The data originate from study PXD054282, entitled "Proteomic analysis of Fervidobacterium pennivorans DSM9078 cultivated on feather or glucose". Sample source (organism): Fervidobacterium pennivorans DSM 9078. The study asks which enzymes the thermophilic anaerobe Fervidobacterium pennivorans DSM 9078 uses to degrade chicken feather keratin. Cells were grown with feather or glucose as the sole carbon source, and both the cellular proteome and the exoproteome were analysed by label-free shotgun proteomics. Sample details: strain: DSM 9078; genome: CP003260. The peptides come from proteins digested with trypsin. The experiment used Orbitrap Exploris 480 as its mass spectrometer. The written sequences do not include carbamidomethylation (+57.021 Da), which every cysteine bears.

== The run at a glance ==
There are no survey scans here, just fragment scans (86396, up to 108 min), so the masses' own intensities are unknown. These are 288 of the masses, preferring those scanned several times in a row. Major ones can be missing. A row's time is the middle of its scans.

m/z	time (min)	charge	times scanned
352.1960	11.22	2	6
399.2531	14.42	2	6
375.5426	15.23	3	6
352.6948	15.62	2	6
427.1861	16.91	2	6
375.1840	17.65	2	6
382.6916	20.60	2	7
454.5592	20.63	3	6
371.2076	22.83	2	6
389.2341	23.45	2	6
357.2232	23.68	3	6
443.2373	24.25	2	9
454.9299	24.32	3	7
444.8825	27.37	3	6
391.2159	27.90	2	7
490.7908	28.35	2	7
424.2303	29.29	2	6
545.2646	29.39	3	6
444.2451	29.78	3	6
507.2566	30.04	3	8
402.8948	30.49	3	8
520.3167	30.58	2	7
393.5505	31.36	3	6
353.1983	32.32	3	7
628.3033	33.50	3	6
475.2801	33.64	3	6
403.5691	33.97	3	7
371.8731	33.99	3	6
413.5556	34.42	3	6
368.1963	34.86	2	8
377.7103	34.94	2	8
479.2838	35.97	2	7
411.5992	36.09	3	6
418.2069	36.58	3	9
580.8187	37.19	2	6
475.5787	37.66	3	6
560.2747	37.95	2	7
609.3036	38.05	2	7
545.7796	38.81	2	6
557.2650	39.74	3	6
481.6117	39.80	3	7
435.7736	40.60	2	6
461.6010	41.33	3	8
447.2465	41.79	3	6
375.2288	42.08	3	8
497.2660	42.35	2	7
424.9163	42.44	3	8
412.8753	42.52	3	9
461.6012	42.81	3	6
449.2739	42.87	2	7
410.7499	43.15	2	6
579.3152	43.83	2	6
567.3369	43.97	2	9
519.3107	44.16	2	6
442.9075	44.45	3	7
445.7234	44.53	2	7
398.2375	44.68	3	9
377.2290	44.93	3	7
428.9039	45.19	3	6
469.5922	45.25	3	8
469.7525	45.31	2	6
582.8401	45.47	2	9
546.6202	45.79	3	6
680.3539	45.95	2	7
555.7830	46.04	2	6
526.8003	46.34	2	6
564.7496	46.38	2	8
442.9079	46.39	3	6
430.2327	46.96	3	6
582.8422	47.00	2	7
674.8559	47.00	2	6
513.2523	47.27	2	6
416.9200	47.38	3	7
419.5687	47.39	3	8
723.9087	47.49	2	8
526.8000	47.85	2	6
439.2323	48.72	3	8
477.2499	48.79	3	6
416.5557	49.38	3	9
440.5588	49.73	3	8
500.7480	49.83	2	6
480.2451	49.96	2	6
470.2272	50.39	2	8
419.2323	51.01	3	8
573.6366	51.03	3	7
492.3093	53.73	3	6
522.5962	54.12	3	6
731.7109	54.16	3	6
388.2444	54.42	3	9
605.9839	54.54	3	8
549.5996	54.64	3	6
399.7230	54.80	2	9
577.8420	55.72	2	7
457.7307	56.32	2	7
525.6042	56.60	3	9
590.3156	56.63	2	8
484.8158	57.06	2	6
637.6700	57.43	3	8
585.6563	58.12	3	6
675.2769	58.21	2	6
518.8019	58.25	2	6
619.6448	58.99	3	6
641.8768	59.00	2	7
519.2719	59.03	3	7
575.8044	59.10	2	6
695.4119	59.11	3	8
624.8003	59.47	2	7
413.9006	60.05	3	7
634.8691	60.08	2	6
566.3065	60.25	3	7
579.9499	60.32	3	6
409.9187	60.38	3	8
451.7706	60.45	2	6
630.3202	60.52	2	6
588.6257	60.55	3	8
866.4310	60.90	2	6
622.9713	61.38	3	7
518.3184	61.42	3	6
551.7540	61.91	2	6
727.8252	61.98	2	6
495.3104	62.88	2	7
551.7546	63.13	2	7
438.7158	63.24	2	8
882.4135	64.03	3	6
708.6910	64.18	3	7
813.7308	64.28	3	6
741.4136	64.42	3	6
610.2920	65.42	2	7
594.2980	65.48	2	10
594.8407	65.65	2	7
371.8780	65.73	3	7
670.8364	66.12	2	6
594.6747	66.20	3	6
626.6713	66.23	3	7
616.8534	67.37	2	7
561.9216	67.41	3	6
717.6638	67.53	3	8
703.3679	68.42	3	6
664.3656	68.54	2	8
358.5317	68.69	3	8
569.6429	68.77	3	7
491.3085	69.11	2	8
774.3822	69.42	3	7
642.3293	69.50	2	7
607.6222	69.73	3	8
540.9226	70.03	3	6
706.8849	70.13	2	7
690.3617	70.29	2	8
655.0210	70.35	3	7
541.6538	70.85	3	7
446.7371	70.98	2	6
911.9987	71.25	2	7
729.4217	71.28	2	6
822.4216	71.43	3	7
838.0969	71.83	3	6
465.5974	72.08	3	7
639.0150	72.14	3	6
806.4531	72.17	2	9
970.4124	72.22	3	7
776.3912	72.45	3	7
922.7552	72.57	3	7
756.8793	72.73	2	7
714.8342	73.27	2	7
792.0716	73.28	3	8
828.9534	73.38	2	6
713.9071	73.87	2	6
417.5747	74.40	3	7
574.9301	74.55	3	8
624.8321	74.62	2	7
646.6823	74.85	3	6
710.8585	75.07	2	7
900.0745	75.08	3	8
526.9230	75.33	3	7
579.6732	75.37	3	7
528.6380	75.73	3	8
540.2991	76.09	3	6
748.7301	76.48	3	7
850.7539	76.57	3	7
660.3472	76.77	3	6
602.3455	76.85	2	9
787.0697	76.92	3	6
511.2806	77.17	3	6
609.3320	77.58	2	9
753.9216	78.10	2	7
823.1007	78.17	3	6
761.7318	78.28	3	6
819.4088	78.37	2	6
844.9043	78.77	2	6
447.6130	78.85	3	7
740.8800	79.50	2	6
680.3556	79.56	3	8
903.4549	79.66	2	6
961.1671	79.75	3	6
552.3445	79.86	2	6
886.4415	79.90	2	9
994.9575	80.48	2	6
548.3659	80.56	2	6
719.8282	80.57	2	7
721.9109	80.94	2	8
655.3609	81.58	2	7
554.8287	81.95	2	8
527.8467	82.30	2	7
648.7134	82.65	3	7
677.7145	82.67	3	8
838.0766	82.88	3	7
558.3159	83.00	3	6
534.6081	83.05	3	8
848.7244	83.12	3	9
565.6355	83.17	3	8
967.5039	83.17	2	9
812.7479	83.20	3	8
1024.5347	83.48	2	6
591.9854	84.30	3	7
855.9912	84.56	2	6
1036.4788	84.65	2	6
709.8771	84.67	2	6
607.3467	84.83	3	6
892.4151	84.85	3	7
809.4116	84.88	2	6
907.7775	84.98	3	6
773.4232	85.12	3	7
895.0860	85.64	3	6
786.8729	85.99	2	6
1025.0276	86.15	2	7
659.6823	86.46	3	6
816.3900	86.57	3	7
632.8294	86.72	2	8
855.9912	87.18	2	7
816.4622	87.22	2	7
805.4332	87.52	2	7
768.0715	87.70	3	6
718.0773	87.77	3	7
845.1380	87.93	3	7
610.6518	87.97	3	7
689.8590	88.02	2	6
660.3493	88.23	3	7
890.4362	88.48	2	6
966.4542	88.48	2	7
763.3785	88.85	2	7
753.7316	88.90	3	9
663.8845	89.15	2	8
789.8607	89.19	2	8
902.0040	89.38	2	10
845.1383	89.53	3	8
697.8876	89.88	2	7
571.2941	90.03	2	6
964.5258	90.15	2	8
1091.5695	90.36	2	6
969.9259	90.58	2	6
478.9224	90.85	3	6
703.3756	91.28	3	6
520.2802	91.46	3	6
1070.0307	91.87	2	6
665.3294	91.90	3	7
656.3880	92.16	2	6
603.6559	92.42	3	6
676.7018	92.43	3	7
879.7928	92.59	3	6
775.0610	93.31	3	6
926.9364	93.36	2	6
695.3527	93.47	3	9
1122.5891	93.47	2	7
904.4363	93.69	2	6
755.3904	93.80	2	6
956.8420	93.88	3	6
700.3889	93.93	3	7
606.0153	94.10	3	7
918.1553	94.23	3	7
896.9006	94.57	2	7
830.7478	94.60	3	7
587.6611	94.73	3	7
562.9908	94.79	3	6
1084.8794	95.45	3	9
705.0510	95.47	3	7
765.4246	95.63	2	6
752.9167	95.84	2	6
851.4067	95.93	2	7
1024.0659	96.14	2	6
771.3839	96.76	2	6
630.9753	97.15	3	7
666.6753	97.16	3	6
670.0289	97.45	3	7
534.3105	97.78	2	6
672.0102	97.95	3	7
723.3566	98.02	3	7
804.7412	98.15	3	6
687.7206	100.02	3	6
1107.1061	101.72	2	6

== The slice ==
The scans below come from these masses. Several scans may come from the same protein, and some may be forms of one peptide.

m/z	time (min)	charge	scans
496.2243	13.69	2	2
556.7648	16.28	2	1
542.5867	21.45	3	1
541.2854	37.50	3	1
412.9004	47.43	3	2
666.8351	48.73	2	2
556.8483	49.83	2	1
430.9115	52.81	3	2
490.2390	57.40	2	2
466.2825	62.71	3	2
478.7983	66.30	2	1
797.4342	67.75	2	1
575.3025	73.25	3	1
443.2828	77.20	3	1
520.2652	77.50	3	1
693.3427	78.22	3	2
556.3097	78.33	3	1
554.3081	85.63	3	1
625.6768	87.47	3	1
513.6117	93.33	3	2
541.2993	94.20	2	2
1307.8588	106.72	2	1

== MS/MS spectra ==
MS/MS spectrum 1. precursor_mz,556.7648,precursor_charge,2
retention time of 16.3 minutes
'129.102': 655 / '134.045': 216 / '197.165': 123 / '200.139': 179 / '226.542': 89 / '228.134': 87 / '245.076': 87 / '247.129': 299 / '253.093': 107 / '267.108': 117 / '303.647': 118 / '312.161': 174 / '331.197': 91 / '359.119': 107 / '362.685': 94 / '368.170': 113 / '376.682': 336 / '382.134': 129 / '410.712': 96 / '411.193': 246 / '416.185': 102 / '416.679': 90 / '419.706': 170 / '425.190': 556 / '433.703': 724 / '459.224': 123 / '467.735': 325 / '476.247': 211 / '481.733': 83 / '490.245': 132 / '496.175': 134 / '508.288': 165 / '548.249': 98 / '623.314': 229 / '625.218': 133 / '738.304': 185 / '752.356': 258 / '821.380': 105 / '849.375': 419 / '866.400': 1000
Matches:
#1 KIEHDENLD - very strong, 98%
Marked peaks:
134.045 → y1+
200.139 → internal NL-CO
228.134 → internal NL
245.076 → internal DE
247.129 → y2+
253.093 → internal HD
267.108 → internal EH
303.647 → b5-NH3++
312.161 → b5++
359.119 → internal DEN
368.170 → b6-NH3++
376.682 → b6++
382.134 → internal EHD
425.190 → b7-NH3++
433.703 → b7++
481.733 → b8-NH3++
490.245 → b8++
496.175 → internal HDEN
508.288 → b4+
548.249 → p-NH3++
623.314 → b5+
752.356 → b6+
849.375 → b7-NH3+
866.400 → b7+

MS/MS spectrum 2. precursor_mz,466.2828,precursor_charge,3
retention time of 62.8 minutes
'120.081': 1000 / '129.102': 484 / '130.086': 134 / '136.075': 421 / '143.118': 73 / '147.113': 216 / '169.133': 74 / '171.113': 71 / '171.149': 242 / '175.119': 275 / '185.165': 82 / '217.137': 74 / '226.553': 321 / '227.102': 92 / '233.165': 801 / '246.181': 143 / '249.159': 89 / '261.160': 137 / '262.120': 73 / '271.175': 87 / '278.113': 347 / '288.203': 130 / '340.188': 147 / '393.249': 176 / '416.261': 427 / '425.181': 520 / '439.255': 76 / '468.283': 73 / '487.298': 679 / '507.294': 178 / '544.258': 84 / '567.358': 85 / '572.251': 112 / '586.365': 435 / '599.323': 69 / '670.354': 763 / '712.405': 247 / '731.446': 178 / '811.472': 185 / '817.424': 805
Matches:
#1 LMKPELVVAGALR - very strong, 99%
Marked peaks:
175.119 → y1+
217.137 → a2+
271.175 → y2-NH3+
288.203 → y2+
340.188 → internal PEL
416.261 → y4+
439.255 → internal PELV
468.283 → internal KPEL
487.298 → y5+
586.365 → y6+
599.323 → b5+
712.405 → b6+
811.472 → b7+
Likely co-fragmented peptide: IFYNFVK/2 at m/z 465.76, with y1+ 147.113, y2+ 246.181, b2+ 261.160, y3+ 393.249, y4+ 507.294, y5+ 670.354, y6+ 817.424

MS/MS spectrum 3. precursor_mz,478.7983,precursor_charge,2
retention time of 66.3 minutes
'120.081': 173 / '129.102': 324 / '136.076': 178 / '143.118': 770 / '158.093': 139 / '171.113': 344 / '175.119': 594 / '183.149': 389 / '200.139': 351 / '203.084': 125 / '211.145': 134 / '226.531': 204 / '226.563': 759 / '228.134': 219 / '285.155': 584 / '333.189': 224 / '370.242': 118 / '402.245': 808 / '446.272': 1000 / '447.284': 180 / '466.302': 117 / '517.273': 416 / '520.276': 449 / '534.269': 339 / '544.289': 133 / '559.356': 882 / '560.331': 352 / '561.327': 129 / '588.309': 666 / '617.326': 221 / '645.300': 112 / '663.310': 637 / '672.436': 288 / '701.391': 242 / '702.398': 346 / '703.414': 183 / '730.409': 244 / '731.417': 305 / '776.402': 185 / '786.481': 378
Matches:
#1 GLNLILTGR - very strong, 99%
Marked peaks:
143.118 → a2+
158.093 → y1-NH3+
171.113 → b2+
175.119 → y1+
285.155 → b3+
333.189 → y3+
446.272 → y4+
559.356 → y5+
672.436 → y6+
786.481 → y7+
Likely co-fragmented peptide: KYDIPIIADGGIR/3 at m/z 477.60, with y4+ 402.245, y5+ 517.273, b4+ 520.276, y6+ 588.309, b5+ 617.326, y7+ 701.391, b6+ 730.409

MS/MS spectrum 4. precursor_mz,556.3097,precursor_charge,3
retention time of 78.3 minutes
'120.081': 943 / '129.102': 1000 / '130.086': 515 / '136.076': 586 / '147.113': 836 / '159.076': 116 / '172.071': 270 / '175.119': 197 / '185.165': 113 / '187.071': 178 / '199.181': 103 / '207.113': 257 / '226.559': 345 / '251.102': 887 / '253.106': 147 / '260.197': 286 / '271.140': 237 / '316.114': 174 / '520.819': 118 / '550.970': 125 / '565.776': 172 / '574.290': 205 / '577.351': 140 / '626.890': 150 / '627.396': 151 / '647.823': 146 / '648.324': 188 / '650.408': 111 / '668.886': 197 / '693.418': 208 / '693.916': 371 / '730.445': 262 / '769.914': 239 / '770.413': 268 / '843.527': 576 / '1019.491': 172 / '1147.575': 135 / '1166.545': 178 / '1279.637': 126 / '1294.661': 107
Matches:
#1 KSDVRDVFAEFIIK - strong, 90%
Marked peaks:
120.081 → imm. F
129.102 → y1-H2O+
130.086 → y1-NH3+
147.113 → y1+
260.197 → y2+
565.776 → b10-NH3++
574.290 → b10++
647.823 → b11++
648.324 → b11++ M+1
668.886 → y11++
769.914 → y13++
770.413 → y13++ M+1
1147.575 → b10+

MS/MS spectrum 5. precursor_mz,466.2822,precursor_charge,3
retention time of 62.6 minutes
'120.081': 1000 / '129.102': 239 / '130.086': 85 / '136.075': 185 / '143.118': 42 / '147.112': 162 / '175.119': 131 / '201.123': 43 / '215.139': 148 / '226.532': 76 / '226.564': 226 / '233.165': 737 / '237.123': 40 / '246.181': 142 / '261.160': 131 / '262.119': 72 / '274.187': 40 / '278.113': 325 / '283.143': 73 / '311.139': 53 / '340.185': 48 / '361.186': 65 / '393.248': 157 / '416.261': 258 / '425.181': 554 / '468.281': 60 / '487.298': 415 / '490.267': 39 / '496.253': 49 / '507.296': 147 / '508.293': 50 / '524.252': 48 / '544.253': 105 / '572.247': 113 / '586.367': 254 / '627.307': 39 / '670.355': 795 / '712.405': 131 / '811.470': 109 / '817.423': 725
Same precursor as scan 2 and at about the same time. Recurring here: that scan's b6+, b7+, y1+, y4+, y5+ and y6+.
Matches:
#1 LMKPELVVAGALR - strong, 90%
Marked peaks:
175.119 → y1+
416.261 → y4+
487.298 → y5+
586.367 → y6+
712.405 → b6+
811.470 → b7+

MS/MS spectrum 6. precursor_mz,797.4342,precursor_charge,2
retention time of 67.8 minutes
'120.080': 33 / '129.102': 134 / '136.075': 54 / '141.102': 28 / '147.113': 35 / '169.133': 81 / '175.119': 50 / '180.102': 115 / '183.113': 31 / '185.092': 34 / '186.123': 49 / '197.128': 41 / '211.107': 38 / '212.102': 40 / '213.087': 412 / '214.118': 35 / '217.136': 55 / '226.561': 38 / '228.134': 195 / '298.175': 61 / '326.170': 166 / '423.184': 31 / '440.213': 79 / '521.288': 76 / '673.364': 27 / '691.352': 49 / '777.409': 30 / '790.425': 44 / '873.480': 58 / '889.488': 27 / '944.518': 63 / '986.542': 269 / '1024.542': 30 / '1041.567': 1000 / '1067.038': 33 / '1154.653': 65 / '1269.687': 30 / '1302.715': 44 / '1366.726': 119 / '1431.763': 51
Matches:
#1 INPDIPASLQEQIR - very strong, 99%
Marked peaks:
175.119 → y1+
185.092 → internal PD-CO
211.107 → b2-NH3+
212.102 → internal NP
213.087 → internal PD
228.134 → b2+
326.170 → internal PDI
423.184 → b4-NH3+
440.213 → b4+
521.288 → y9++
673.364 → y5+
873.480 → y7+
944.518 → y8+
1024.542 → y9-NH3+
1041.567 → y9+
1154.653 → y10+
1269.687 → y11+
1366.726 → y12+
Likely co-fragmented peptide: LMGPDSTM[Oxidation]IESTKPVVSVCAVR/3 at m/z 798.40, with y6+ 691.352, y7+ 790.425, y8+ 889.488, y9+ 986.542, y12+ 1302.715, y13+ 1431.763

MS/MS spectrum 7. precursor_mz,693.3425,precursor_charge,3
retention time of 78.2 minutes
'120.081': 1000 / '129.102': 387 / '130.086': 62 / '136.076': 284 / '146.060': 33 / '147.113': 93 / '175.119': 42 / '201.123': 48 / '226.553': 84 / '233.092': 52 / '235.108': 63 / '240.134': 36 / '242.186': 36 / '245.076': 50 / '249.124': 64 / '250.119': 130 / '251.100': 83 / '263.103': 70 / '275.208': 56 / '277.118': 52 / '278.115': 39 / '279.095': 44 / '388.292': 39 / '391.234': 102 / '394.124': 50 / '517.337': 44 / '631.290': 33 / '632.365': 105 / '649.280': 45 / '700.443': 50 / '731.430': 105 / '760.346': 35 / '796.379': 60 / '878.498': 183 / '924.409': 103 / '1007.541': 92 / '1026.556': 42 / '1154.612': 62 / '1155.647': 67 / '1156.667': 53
Matches:
#1 FDEKEFQFEFVDELKK - very strong, 99%
Marked peaks:
120.081 → imm. F
129.102 → y1-H2O+
130.086 → y1-NH3+
147.113 → y1+
235.108 → a2+
242.186 → internal LK
245.076 → internal DE
249.124 → internal EF-CO
263.103 → b2+
275.208 → y2+
277.118 → internal EF
388.292 → y3+
517.337 → y4+
632.365 → y5+
649.280 → b5+
731.430 → y6+
878.498 → y7+
924.409 → b7+
1007.541 → y8+
1154.612 → y9+

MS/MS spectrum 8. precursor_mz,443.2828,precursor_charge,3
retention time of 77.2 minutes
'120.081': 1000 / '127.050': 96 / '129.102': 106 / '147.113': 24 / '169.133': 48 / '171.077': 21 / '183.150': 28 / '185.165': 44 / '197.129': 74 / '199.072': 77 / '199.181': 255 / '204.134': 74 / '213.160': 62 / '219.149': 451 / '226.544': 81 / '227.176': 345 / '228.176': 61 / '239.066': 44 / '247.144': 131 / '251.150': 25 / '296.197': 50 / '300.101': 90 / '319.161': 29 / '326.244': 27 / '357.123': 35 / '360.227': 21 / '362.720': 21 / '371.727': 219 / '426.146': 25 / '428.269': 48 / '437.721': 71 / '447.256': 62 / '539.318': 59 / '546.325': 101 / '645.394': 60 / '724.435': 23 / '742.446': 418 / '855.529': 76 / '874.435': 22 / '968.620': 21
Matches: no peptide assigned

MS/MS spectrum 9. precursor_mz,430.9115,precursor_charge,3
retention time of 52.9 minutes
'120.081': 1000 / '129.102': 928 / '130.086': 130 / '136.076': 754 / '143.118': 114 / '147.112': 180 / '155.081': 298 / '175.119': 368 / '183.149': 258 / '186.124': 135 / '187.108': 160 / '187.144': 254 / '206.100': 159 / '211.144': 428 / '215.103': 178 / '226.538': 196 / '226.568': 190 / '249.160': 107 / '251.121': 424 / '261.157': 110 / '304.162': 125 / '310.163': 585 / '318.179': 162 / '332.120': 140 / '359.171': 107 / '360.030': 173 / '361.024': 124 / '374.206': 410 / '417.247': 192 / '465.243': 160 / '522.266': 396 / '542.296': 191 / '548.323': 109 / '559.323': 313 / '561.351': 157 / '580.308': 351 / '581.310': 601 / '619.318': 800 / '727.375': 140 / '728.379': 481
Matches:
#1 GKPLYIPGFGNK - very strong, 99%
Marked peaks:
120.081 → imm. F
129.102 → y1-H2O+
130.086 → y1-NH3+
136.076 → imm. Y
147.112 → y1+
155.081 → internal PG
183.149 → internal PL-CO
186.124 → b2+
211.144 → internal PL
261.157 → y2+
310.163 → y6++
318.179 → y3+
359.171 → internal PGFG
374.206 → internal PLY
465.243 → y4+
522.266 → y5+
542.296 → b5-NH3+
559.323 → b5+
619.318 → y6+

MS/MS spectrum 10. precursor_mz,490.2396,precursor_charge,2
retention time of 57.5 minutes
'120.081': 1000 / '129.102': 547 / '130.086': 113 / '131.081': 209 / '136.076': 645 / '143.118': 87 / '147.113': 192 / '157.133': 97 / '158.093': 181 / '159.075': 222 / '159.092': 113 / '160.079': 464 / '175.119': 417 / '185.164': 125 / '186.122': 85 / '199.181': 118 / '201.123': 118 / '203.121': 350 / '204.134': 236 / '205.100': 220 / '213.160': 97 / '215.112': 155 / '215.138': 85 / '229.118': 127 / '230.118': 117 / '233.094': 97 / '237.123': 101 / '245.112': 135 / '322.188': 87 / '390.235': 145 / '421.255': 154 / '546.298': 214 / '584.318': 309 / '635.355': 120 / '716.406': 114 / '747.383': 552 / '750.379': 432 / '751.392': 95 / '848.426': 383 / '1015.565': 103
Matches:
#1 MTYYFVR - strong, 90%
Marked peaks:
120.081 → imm. F
136.076 → imm. Y
158.093 → y1-NH3+
175.119 → y1+
205.100 → a2+
233.094 → b2+
421.255 → y3+
584.318 → y4+
747.383 → y5+
848.426 → y6+

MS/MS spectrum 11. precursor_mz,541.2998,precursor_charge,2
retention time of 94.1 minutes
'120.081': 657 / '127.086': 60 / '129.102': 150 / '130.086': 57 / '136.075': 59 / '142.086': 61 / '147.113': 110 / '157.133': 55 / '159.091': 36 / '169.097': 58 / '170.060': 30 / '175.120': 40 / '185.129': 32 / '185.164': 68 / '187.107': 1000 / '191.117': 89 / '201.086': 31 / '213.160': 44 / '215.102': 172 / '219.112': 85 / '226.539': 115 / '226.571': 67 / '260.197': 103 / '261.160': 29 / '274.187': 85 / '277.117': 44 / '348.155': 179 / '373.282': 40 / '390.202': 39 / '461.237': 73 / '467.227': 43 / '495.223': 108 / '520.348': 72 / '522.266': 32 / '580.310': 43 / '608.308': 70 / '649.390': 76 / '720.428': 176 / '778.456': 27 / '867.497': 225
Matches:
#1 DVFAEFIIK - very strong, 99%
Marked peaks:
120.081 → imm. F
129.102 → y1-H2O+
130.086 → y1-NH3+
147.113 → y1+
187.107 → a2+
191.117 → internal FA-CO
201.086 → internal AE
215.102 → b2+
219.112 → internal FA
260.197 → y2+
261.160 → internal FI
277.117 → internal EF
348.155 → internal FAE
373.282 → y3+
390.202 → internal EFI
461.237 → internal AEFI
495.223 → internal FAEF
520.348 → y4+
649.390 → y5+
720.428 → y6+
867.497 → y7+

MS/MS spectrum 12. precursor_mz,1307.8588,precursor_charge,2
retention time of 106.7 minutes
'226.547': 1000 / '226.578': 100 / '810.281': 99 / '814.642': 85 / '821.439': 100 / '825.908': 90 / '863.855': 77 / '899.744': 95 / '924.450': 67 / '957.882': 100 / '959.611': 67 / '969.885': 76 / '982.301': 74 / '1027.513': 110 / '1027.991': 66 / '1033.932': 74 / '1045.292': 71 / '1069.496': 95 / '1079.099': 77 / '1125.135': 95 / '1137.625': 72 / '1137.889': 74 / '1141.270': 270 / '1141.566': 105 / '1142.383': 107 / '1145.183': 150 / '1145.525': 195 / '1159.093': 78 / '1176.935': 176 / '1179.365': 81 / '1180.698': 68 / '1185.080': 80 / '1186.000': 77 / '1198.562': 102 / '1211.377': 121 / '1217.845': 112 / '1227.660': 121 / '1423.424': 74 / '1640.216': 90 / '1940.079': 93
Matches: unknown

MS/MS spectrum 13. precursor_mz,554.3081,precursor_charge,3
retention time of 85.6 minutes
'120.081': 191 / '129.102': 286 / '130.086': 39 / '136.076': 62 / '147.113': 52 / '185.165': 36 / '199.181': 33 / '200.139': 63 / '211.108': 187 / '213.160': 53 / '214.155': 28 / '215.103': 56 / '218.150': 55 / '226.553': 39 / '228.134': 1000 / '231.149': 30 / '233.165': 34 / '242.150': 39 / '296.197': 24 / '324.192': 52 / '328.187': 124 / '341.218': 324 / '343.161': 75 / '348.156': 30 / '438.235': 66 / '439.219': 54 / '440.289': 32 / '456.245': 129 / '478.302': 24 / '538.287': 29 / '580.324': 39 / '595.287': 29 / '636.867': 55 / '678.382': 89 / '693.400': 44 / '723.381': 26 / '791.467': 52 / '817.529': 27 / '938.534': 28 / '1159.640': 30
Matches:
#1 KFFGDKFIAEFLAK - very strong, 99%
Marked peaks:
120.081 → imm. F
129.102 → y1-H2O+
130.086 → y1-NH3+
147.113 → y1+
200.139 → y2-H2O+
218.150 → y2+
478.302 → y4+
595.287 → b5+
678.382 → y6+
723.381 → b6+
791.467 → y7+
938.534 → y8+

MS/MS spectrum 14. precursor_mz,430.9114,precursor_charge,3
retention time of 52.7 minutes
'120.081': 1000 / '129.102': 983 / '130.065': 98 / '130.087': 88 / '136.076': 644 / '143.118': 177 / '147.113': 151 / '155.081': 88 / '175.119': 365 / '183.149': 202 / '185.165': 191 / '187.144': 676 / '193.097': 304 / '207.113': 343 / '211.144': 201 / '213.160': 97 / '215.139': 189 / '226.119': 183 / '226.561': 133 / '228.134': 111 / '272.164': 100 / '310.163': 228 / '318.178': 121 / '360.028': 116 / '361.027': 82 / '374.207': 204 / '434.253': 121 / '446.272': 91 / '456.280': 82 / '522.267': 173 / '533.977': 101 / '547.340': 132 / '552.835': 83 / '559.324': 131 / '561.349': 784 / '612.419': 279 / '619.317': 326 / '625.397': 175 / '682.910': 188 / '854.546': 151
The same precursor as scan 9 and at about the same time. The peaks in common include that scan's b5+, y1+, y3+, y5+, y6+ and y6++.
Matches:
#1 GKPLYIPGFGNK - strong, 90%
Marked peaks:
120.081 → imm. F
129.102 → y1-H2O+
130.087 → y1-NH3+
136.076 → imm. Y
147.113 → y1+
310.163 → y6++
318.178 → y3+
374.207 → internal PLY
522.267 → y5+
559.324 → b5+
619.317 → y6+

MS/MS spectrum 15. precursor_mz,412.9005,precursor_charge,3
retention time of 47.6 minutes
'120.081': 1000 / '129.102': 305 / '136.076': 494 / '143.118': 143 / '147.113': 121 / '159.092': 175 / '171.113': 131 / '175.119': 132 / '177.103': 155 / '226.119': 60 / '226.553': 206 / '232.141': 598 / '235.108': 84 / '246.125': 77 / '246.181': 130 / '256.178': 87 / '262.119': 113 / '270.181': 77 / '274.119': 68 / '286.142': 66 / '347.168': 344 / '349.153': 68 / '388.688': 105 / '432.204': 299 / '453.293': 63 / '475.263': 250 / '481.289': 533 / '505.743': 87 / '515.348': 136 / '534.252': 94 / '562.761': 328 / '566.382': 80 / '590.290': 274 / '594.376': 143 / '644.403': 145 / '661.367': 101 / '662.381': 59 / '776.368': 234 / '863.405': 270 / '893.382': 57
Matches: not identified

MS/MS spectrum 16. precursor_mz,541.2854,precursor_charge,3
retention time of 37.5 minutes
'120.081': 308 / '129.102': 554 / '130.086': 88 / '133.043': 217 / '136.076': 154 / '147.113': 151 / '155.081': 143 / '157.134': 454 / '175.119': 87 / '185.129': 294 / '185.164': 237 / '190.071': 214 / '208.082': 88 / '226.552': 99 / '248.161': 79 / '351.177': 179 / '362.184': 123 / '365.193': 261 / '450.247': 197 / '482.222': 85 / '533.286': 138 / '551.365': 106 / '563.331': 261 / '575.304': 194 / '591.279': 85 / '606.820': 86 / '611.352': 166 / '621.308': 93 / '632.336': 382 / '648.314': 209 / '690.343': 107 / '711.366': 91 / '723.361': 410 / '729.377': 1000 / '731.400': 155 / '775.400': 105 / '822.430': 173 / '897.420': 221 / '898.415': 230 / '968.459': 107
Matches:
#1 NVHVLCVAPGPTETK - very strong, 99%
Marked peaks:
129.102 → y1-H2O+
130.086 → y1-NH3+
133.043 → imm. C(cam)
147.113 → y1+
155.081 → internal PG
248.161 → y2+
351.177 → b3+
362.184 → b6++
365.193 → y7++
450.247 → b4+
482.222 → internal PGPTE
563.331 → b5+
575.304 → y5+
711.366 → y7-H2O+
723.361 → b6+
729.377 → y7+
822.430 → b7+

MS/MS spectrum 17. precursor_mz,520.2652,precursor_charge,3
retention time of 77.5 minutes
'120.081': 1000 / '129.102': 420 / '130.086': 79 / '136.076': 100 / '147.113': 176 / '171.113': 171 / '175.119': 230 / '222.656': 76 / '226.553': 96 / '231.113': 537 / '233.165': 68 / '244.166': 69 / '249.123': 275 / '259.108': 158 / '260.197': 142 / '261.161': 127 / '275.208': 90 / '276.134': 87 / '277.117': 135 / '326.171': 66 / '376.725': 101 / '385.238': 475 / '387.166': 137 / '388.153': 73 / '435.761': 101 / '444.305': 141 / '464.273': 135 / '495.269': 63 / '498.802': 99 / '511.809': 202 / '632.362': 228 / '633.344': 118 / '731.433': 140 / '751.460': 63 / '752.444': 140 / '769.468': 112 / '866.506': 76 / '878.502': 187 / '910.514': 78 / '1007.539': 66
Compared with scan 7, this peptide measures about 519.23 Da lighter. Recurring here: that scan's y1+, y2+, y5+, y6+, y7+ and y8+.
Matches:
#1 EFQFEFVDELKK - very strong, 99%
Marked peaks:
120.081 → imm. F
129.102 → y1-H2O+
130.086 → y1-NH3+
147.113 → y1+
249.123 → a2+
259.108 → b2-H2O+
275.208 → y2+
276.134 → internal FQ
277.117 → b2+
387.166 → b3-H2O+
388.153 → b3-NH3+
495.269 → y8-H2O++
632.362 → y5+
731.433 → y6+
878.502 → y7+
1007.539 → y8+

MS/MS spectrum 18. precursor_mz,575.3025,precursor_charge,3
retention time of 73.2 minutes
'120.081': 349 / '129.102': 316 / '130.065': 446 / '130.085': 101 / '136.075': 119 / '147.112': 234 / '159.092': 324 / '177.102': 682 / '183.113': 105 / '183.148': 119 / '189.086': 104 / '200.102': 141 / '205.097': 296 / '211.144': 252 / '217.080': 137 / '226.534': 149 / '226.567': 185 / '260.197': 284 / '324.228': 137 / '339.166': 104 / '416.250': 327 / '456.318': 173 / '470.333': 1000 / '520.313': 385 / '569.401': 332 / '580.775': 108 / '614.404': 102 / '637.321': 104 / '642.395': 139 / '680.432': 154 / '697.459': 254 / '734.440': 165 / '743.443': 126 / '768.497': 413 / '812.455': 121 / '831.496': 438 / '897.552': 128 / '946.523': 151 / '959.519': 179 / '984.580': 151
Matches: no confident match

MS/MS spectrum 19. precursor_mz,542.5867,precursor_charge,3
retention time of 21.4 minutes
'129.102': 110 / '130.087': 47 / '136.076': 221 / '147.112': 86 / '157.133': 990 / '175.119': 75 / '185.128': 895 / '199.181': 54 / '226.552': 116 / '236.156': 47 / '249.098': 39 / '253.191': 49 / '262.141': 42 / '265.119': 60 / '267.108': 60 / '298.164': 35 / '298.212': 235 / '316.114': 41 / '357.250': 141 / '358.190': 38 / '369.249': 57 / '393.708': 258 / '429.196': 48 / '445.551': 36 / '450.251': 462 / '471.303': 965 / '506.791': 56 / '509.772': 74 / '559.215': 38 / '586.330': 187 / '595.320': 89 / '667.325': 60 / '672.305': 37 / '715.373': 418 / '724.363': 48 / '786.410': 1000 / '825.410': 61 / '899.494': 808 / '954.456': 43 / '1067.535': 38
Matches:
#1 YEHELETEYREK - strong, 90%
Marked peaks:
129.102 → y1-H2O+
130.087 → y1-NH3+
136.076 → imm. Y
147.112 → y1+
265.119 → a2+
298.164 → y4++
559.215 → b4+
595.320 → y4+
667.325 → y10++
672.305 → b5+
724.363 → y5+
825.410 → y6+
954.456 → y7+
1067.535 → y8+

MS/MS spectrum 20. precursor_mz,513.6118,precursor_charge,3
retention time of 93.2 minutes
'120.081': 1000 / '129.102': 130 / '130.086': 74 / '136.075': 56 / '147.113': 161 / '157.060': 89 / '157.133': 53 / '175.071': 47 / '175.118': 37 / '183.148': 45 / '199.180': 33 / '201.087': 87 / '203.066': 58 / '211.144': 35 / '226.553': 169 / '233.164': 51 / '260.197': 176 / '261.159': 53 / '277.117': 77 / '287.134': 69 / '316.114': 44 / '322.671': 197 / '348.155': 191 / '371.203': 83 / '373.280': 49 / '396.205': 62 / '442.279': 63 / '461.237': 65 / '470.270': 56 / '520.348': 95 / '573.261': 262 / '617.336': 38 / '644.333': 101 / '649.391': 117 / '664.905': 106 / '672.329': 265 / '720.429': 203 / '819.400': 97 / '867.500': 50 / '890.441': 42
Compared with scan 11, the neutral mass is about 457.23 Da heavier. Recurring here: scan 11's y1+, y2+, y3+, y4+, y5+, y6+ and y7+. Moved by the same mass: that scan's b2+ to 672.329 (b6+ here).
Matches:
#1 SDVRDVFAEFIIK - very strong, 99%
Marked peaks:
120.081 → imm. F
129.102 → y1-H2O+
130.086 → y1-NH3+
147.113 → y1+
175.071 → a2+
201.087 → internal AE
203.066 → b2+
233.164 → internal FI-CO
260.197 → y2+
261.159 → internal FI
277.117 → internal EF
287.134 → b5++
348.155 → internal FAE
371.203 → internal DVR
373.280 → y3+
461.237 → internal AEFI
470.270 → internal VRDV
520.348 → y4+
573.261 → b5+
644.333 → a6+
649.391 → y5+
672.329 → b6+
720.429 → y6+
819.400 → b7+
867.500 → y7+
890.441 → b8+

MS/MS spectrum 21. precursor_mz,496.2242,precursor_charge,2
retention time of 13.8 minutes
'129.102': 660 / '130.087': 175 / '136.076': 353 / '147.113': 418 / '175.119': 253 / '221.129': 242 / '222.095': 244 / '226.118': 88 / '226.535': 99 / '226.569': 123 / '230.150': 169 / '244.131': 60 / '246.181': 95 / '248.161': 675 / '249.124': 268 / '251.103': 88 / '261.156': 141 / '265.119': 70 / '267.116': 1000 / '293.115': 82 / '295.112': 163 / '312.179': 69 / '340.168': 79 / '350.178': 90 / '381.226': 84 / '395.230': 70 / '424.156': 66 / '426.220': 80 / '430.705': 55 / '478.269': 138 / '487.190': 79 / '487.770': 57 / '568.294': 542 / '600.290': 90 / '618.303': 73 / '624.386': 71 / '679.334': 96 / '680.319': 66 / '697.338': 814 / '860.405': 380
Matches:
#1 MYEAANHR - very strong, 99%
Marked peaks:
136.076 → imm. Y
175.119 → y1+
265.119 → internal YE-CO
267.116 → a2+
293.115 → internal YE
295.112 → b2+
312.179 → y2+
340.168 → y6-H2O++
424.156 → b3+
426.220 → y3+
430.705 → y7++
568.294 → y5+
679.334 → y6-H2O+
680.319 → y6-NH3+
697.338 → y6+
860.405 → y7+

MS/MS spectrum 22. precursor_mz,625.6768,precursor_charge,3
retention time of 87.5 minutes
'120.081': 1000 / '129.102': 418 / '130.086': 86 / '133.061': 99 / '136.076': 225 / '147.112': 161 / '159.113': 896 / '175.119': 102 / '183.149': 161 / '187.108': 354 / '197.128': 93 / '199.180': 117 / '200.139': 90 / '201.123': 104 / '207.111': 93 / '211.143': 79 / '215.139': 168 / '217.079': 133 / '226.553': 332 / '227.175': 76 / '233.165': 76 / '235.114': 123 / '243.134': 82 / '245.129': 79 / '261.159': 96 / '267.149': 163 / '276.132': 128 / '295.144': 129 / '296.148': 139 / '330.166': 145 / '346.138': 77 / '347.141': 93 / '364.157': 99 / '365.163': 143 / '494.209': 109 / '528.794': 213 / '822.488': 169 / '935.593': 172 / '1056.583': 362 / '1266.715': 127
Matches:
#1 SVAGFFPIPHLAVYGATK - strong, 85%
Marked peaks:
120.081 → imm. F
129.102 → y1-H2O+
130.086 → y1-NH3+
136.076 → imm. Y
147.112 → y1+
159.113 → a2+
183.149 → internal PI-CO
187.108 → b2+
211.143 → internal PI
245.129 → internal FP
267.149 → internal FF-CO
276.132 → internal AGF
295.144 → internal FF
528.794 → y10++
1056.583 → y10+
1266.715 → y12+

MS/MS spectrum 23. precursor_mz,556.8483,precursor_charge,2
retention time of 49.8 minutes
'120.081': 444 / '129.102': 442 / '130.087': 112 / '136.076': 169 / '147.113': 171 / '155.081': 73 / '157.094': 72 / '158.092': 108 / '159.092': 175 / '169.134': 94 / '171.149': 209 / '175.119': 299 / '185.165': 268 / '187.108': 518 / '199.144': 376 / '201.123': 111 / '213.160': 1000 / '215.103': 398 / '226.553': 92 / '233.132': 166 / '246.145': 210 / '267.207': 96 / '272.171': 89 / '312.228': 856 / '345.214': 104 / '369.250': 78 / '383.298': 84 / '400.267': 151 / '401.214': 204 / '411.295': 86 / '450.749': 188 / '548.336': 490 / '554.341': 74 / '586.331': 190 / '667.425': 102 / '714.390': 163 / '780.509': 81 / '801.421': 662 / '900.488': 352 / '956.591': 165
Matches:
#1 RGLNLILTGR - strong, 90%
Marked peaks:
158.092 → y1-NH3+
175.119 → y1+
548.336 → p-NH3++
554.341 → b5+
667.425 → b6+
780.509 → b7+
956.591 → y9+

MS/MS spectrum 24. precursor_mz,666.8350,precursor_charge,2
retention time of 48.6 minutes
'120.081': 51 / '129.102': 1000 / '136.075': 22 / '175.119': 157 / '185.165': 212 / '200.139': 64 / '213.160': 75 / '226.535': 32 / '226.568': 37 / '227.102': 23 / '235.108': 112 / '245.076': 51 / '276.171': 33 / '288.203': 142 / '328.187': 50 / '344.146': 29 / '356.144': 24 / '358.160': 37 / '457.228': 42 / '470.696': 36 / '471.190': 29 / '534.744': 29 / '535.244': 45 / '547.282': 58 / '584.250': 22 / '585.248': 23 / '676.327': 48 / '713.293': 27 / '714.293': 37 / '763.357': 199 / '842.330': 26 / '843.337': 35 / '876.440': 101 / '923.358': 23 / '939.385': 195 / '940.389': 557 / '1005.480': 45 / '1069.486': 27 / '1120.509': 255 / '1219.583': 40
Matches:
#1 IVDELSEGSDLR - very strong, 99%
Marked peaks:
175.119 → y1+
185.165 → a2+
213.160 → b2+
288.203 → y2+
328.187 → b3+
344.146 → internal VDE
358.160 → internal DEL
457.228 → b4+
547.282 → y5+
676.327 → y6+
763.357 → y7+
876.440 → y8+
1005.480 → y9+
1120.509 → y10+
1219.583 → y11+

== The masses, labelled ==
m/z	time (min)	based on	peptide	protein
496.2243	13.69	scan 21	MYEAANHR	Uncharacterized protein (H9UD19)
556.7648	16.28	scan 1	KIEHDENLD	Uncharacterized protein (H9UD19)
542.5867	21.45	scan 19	YEHELETEYREK	Uncharacterized protein (H9UD19)
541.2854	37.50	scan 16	NVHVLCVAPGPTETK	Short-chain dehydrogenase (H9UB62)
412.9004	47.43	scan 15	no label	-
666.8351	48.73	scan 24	IVDELSEGSDLR	Uncharacterized protein (H9UD19)
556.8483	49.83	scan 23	RGLNLILTGR	Short-chain dehydrogenase (H9UB62)
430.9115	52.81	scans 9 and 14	GKPLYIPGFGNK	Short-chain dehydrogenase (H9UB62)
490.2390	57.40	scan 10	MTYYFVR	Short-chain dehydrogenase (H9UB62)
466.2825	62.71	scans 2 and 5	LMKPELVVAGALR	Short-chain dehydrogenase (H9UB62)
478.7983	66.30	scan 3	GLNLILTGR	Short-chain dehydrogenase (H9UB62)
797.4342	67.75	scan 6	INPDIPASLQEQIR	Uncharacterized protein (H9UD19)
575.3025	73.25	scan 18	no label	-
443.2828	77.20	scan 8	no label	-
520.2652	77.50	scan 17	EFQFEFVDELKK	Uncharacterized protein (H9UD19)
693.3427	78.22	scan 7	FDEKEFQFEFVDELKK	Uncharacterized protein (H9UD19)
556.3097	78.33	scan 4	KSDVRDVFAEFIIK	Uncharacterized protein (H9UD19)
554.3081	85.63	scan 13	KFFGDKFIAEFLAK	Short-chain dehydrogenase (H9UB62)
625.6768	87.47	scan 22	SVAGFFPIPHLAVYGATK	Short-chain dehydrogenase (H9UB62)
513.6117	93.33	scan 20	SDVRDVFAEFIIK	Uncharacterized protein (H9UD19)
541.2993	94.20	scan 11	DVFAEFIIK	Uncharacterized protein (H9UD19)
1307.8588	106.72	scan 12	no label	-

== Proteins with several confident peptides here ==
- Scans 1, 4, 6, 7, 11, 17, 19, 20, 21 and 24: 10 peptides of Uncharacterized protein (Ferpe_1335, H9UD19). These scans cover residues 13-24, 31-44, 49-90, 96-103 and 106-114 of its 124 residues.
- Scans 2, 3, 5, 9, 10, 13, 14, 16, 22 and 23: 8 peptides of Short-chain dehydrogenase (Ferpe_0626, H9UB62). These scans cover residues 33-42, 143-160, 178-192, 205-217 and 222-254 of its 256 residues.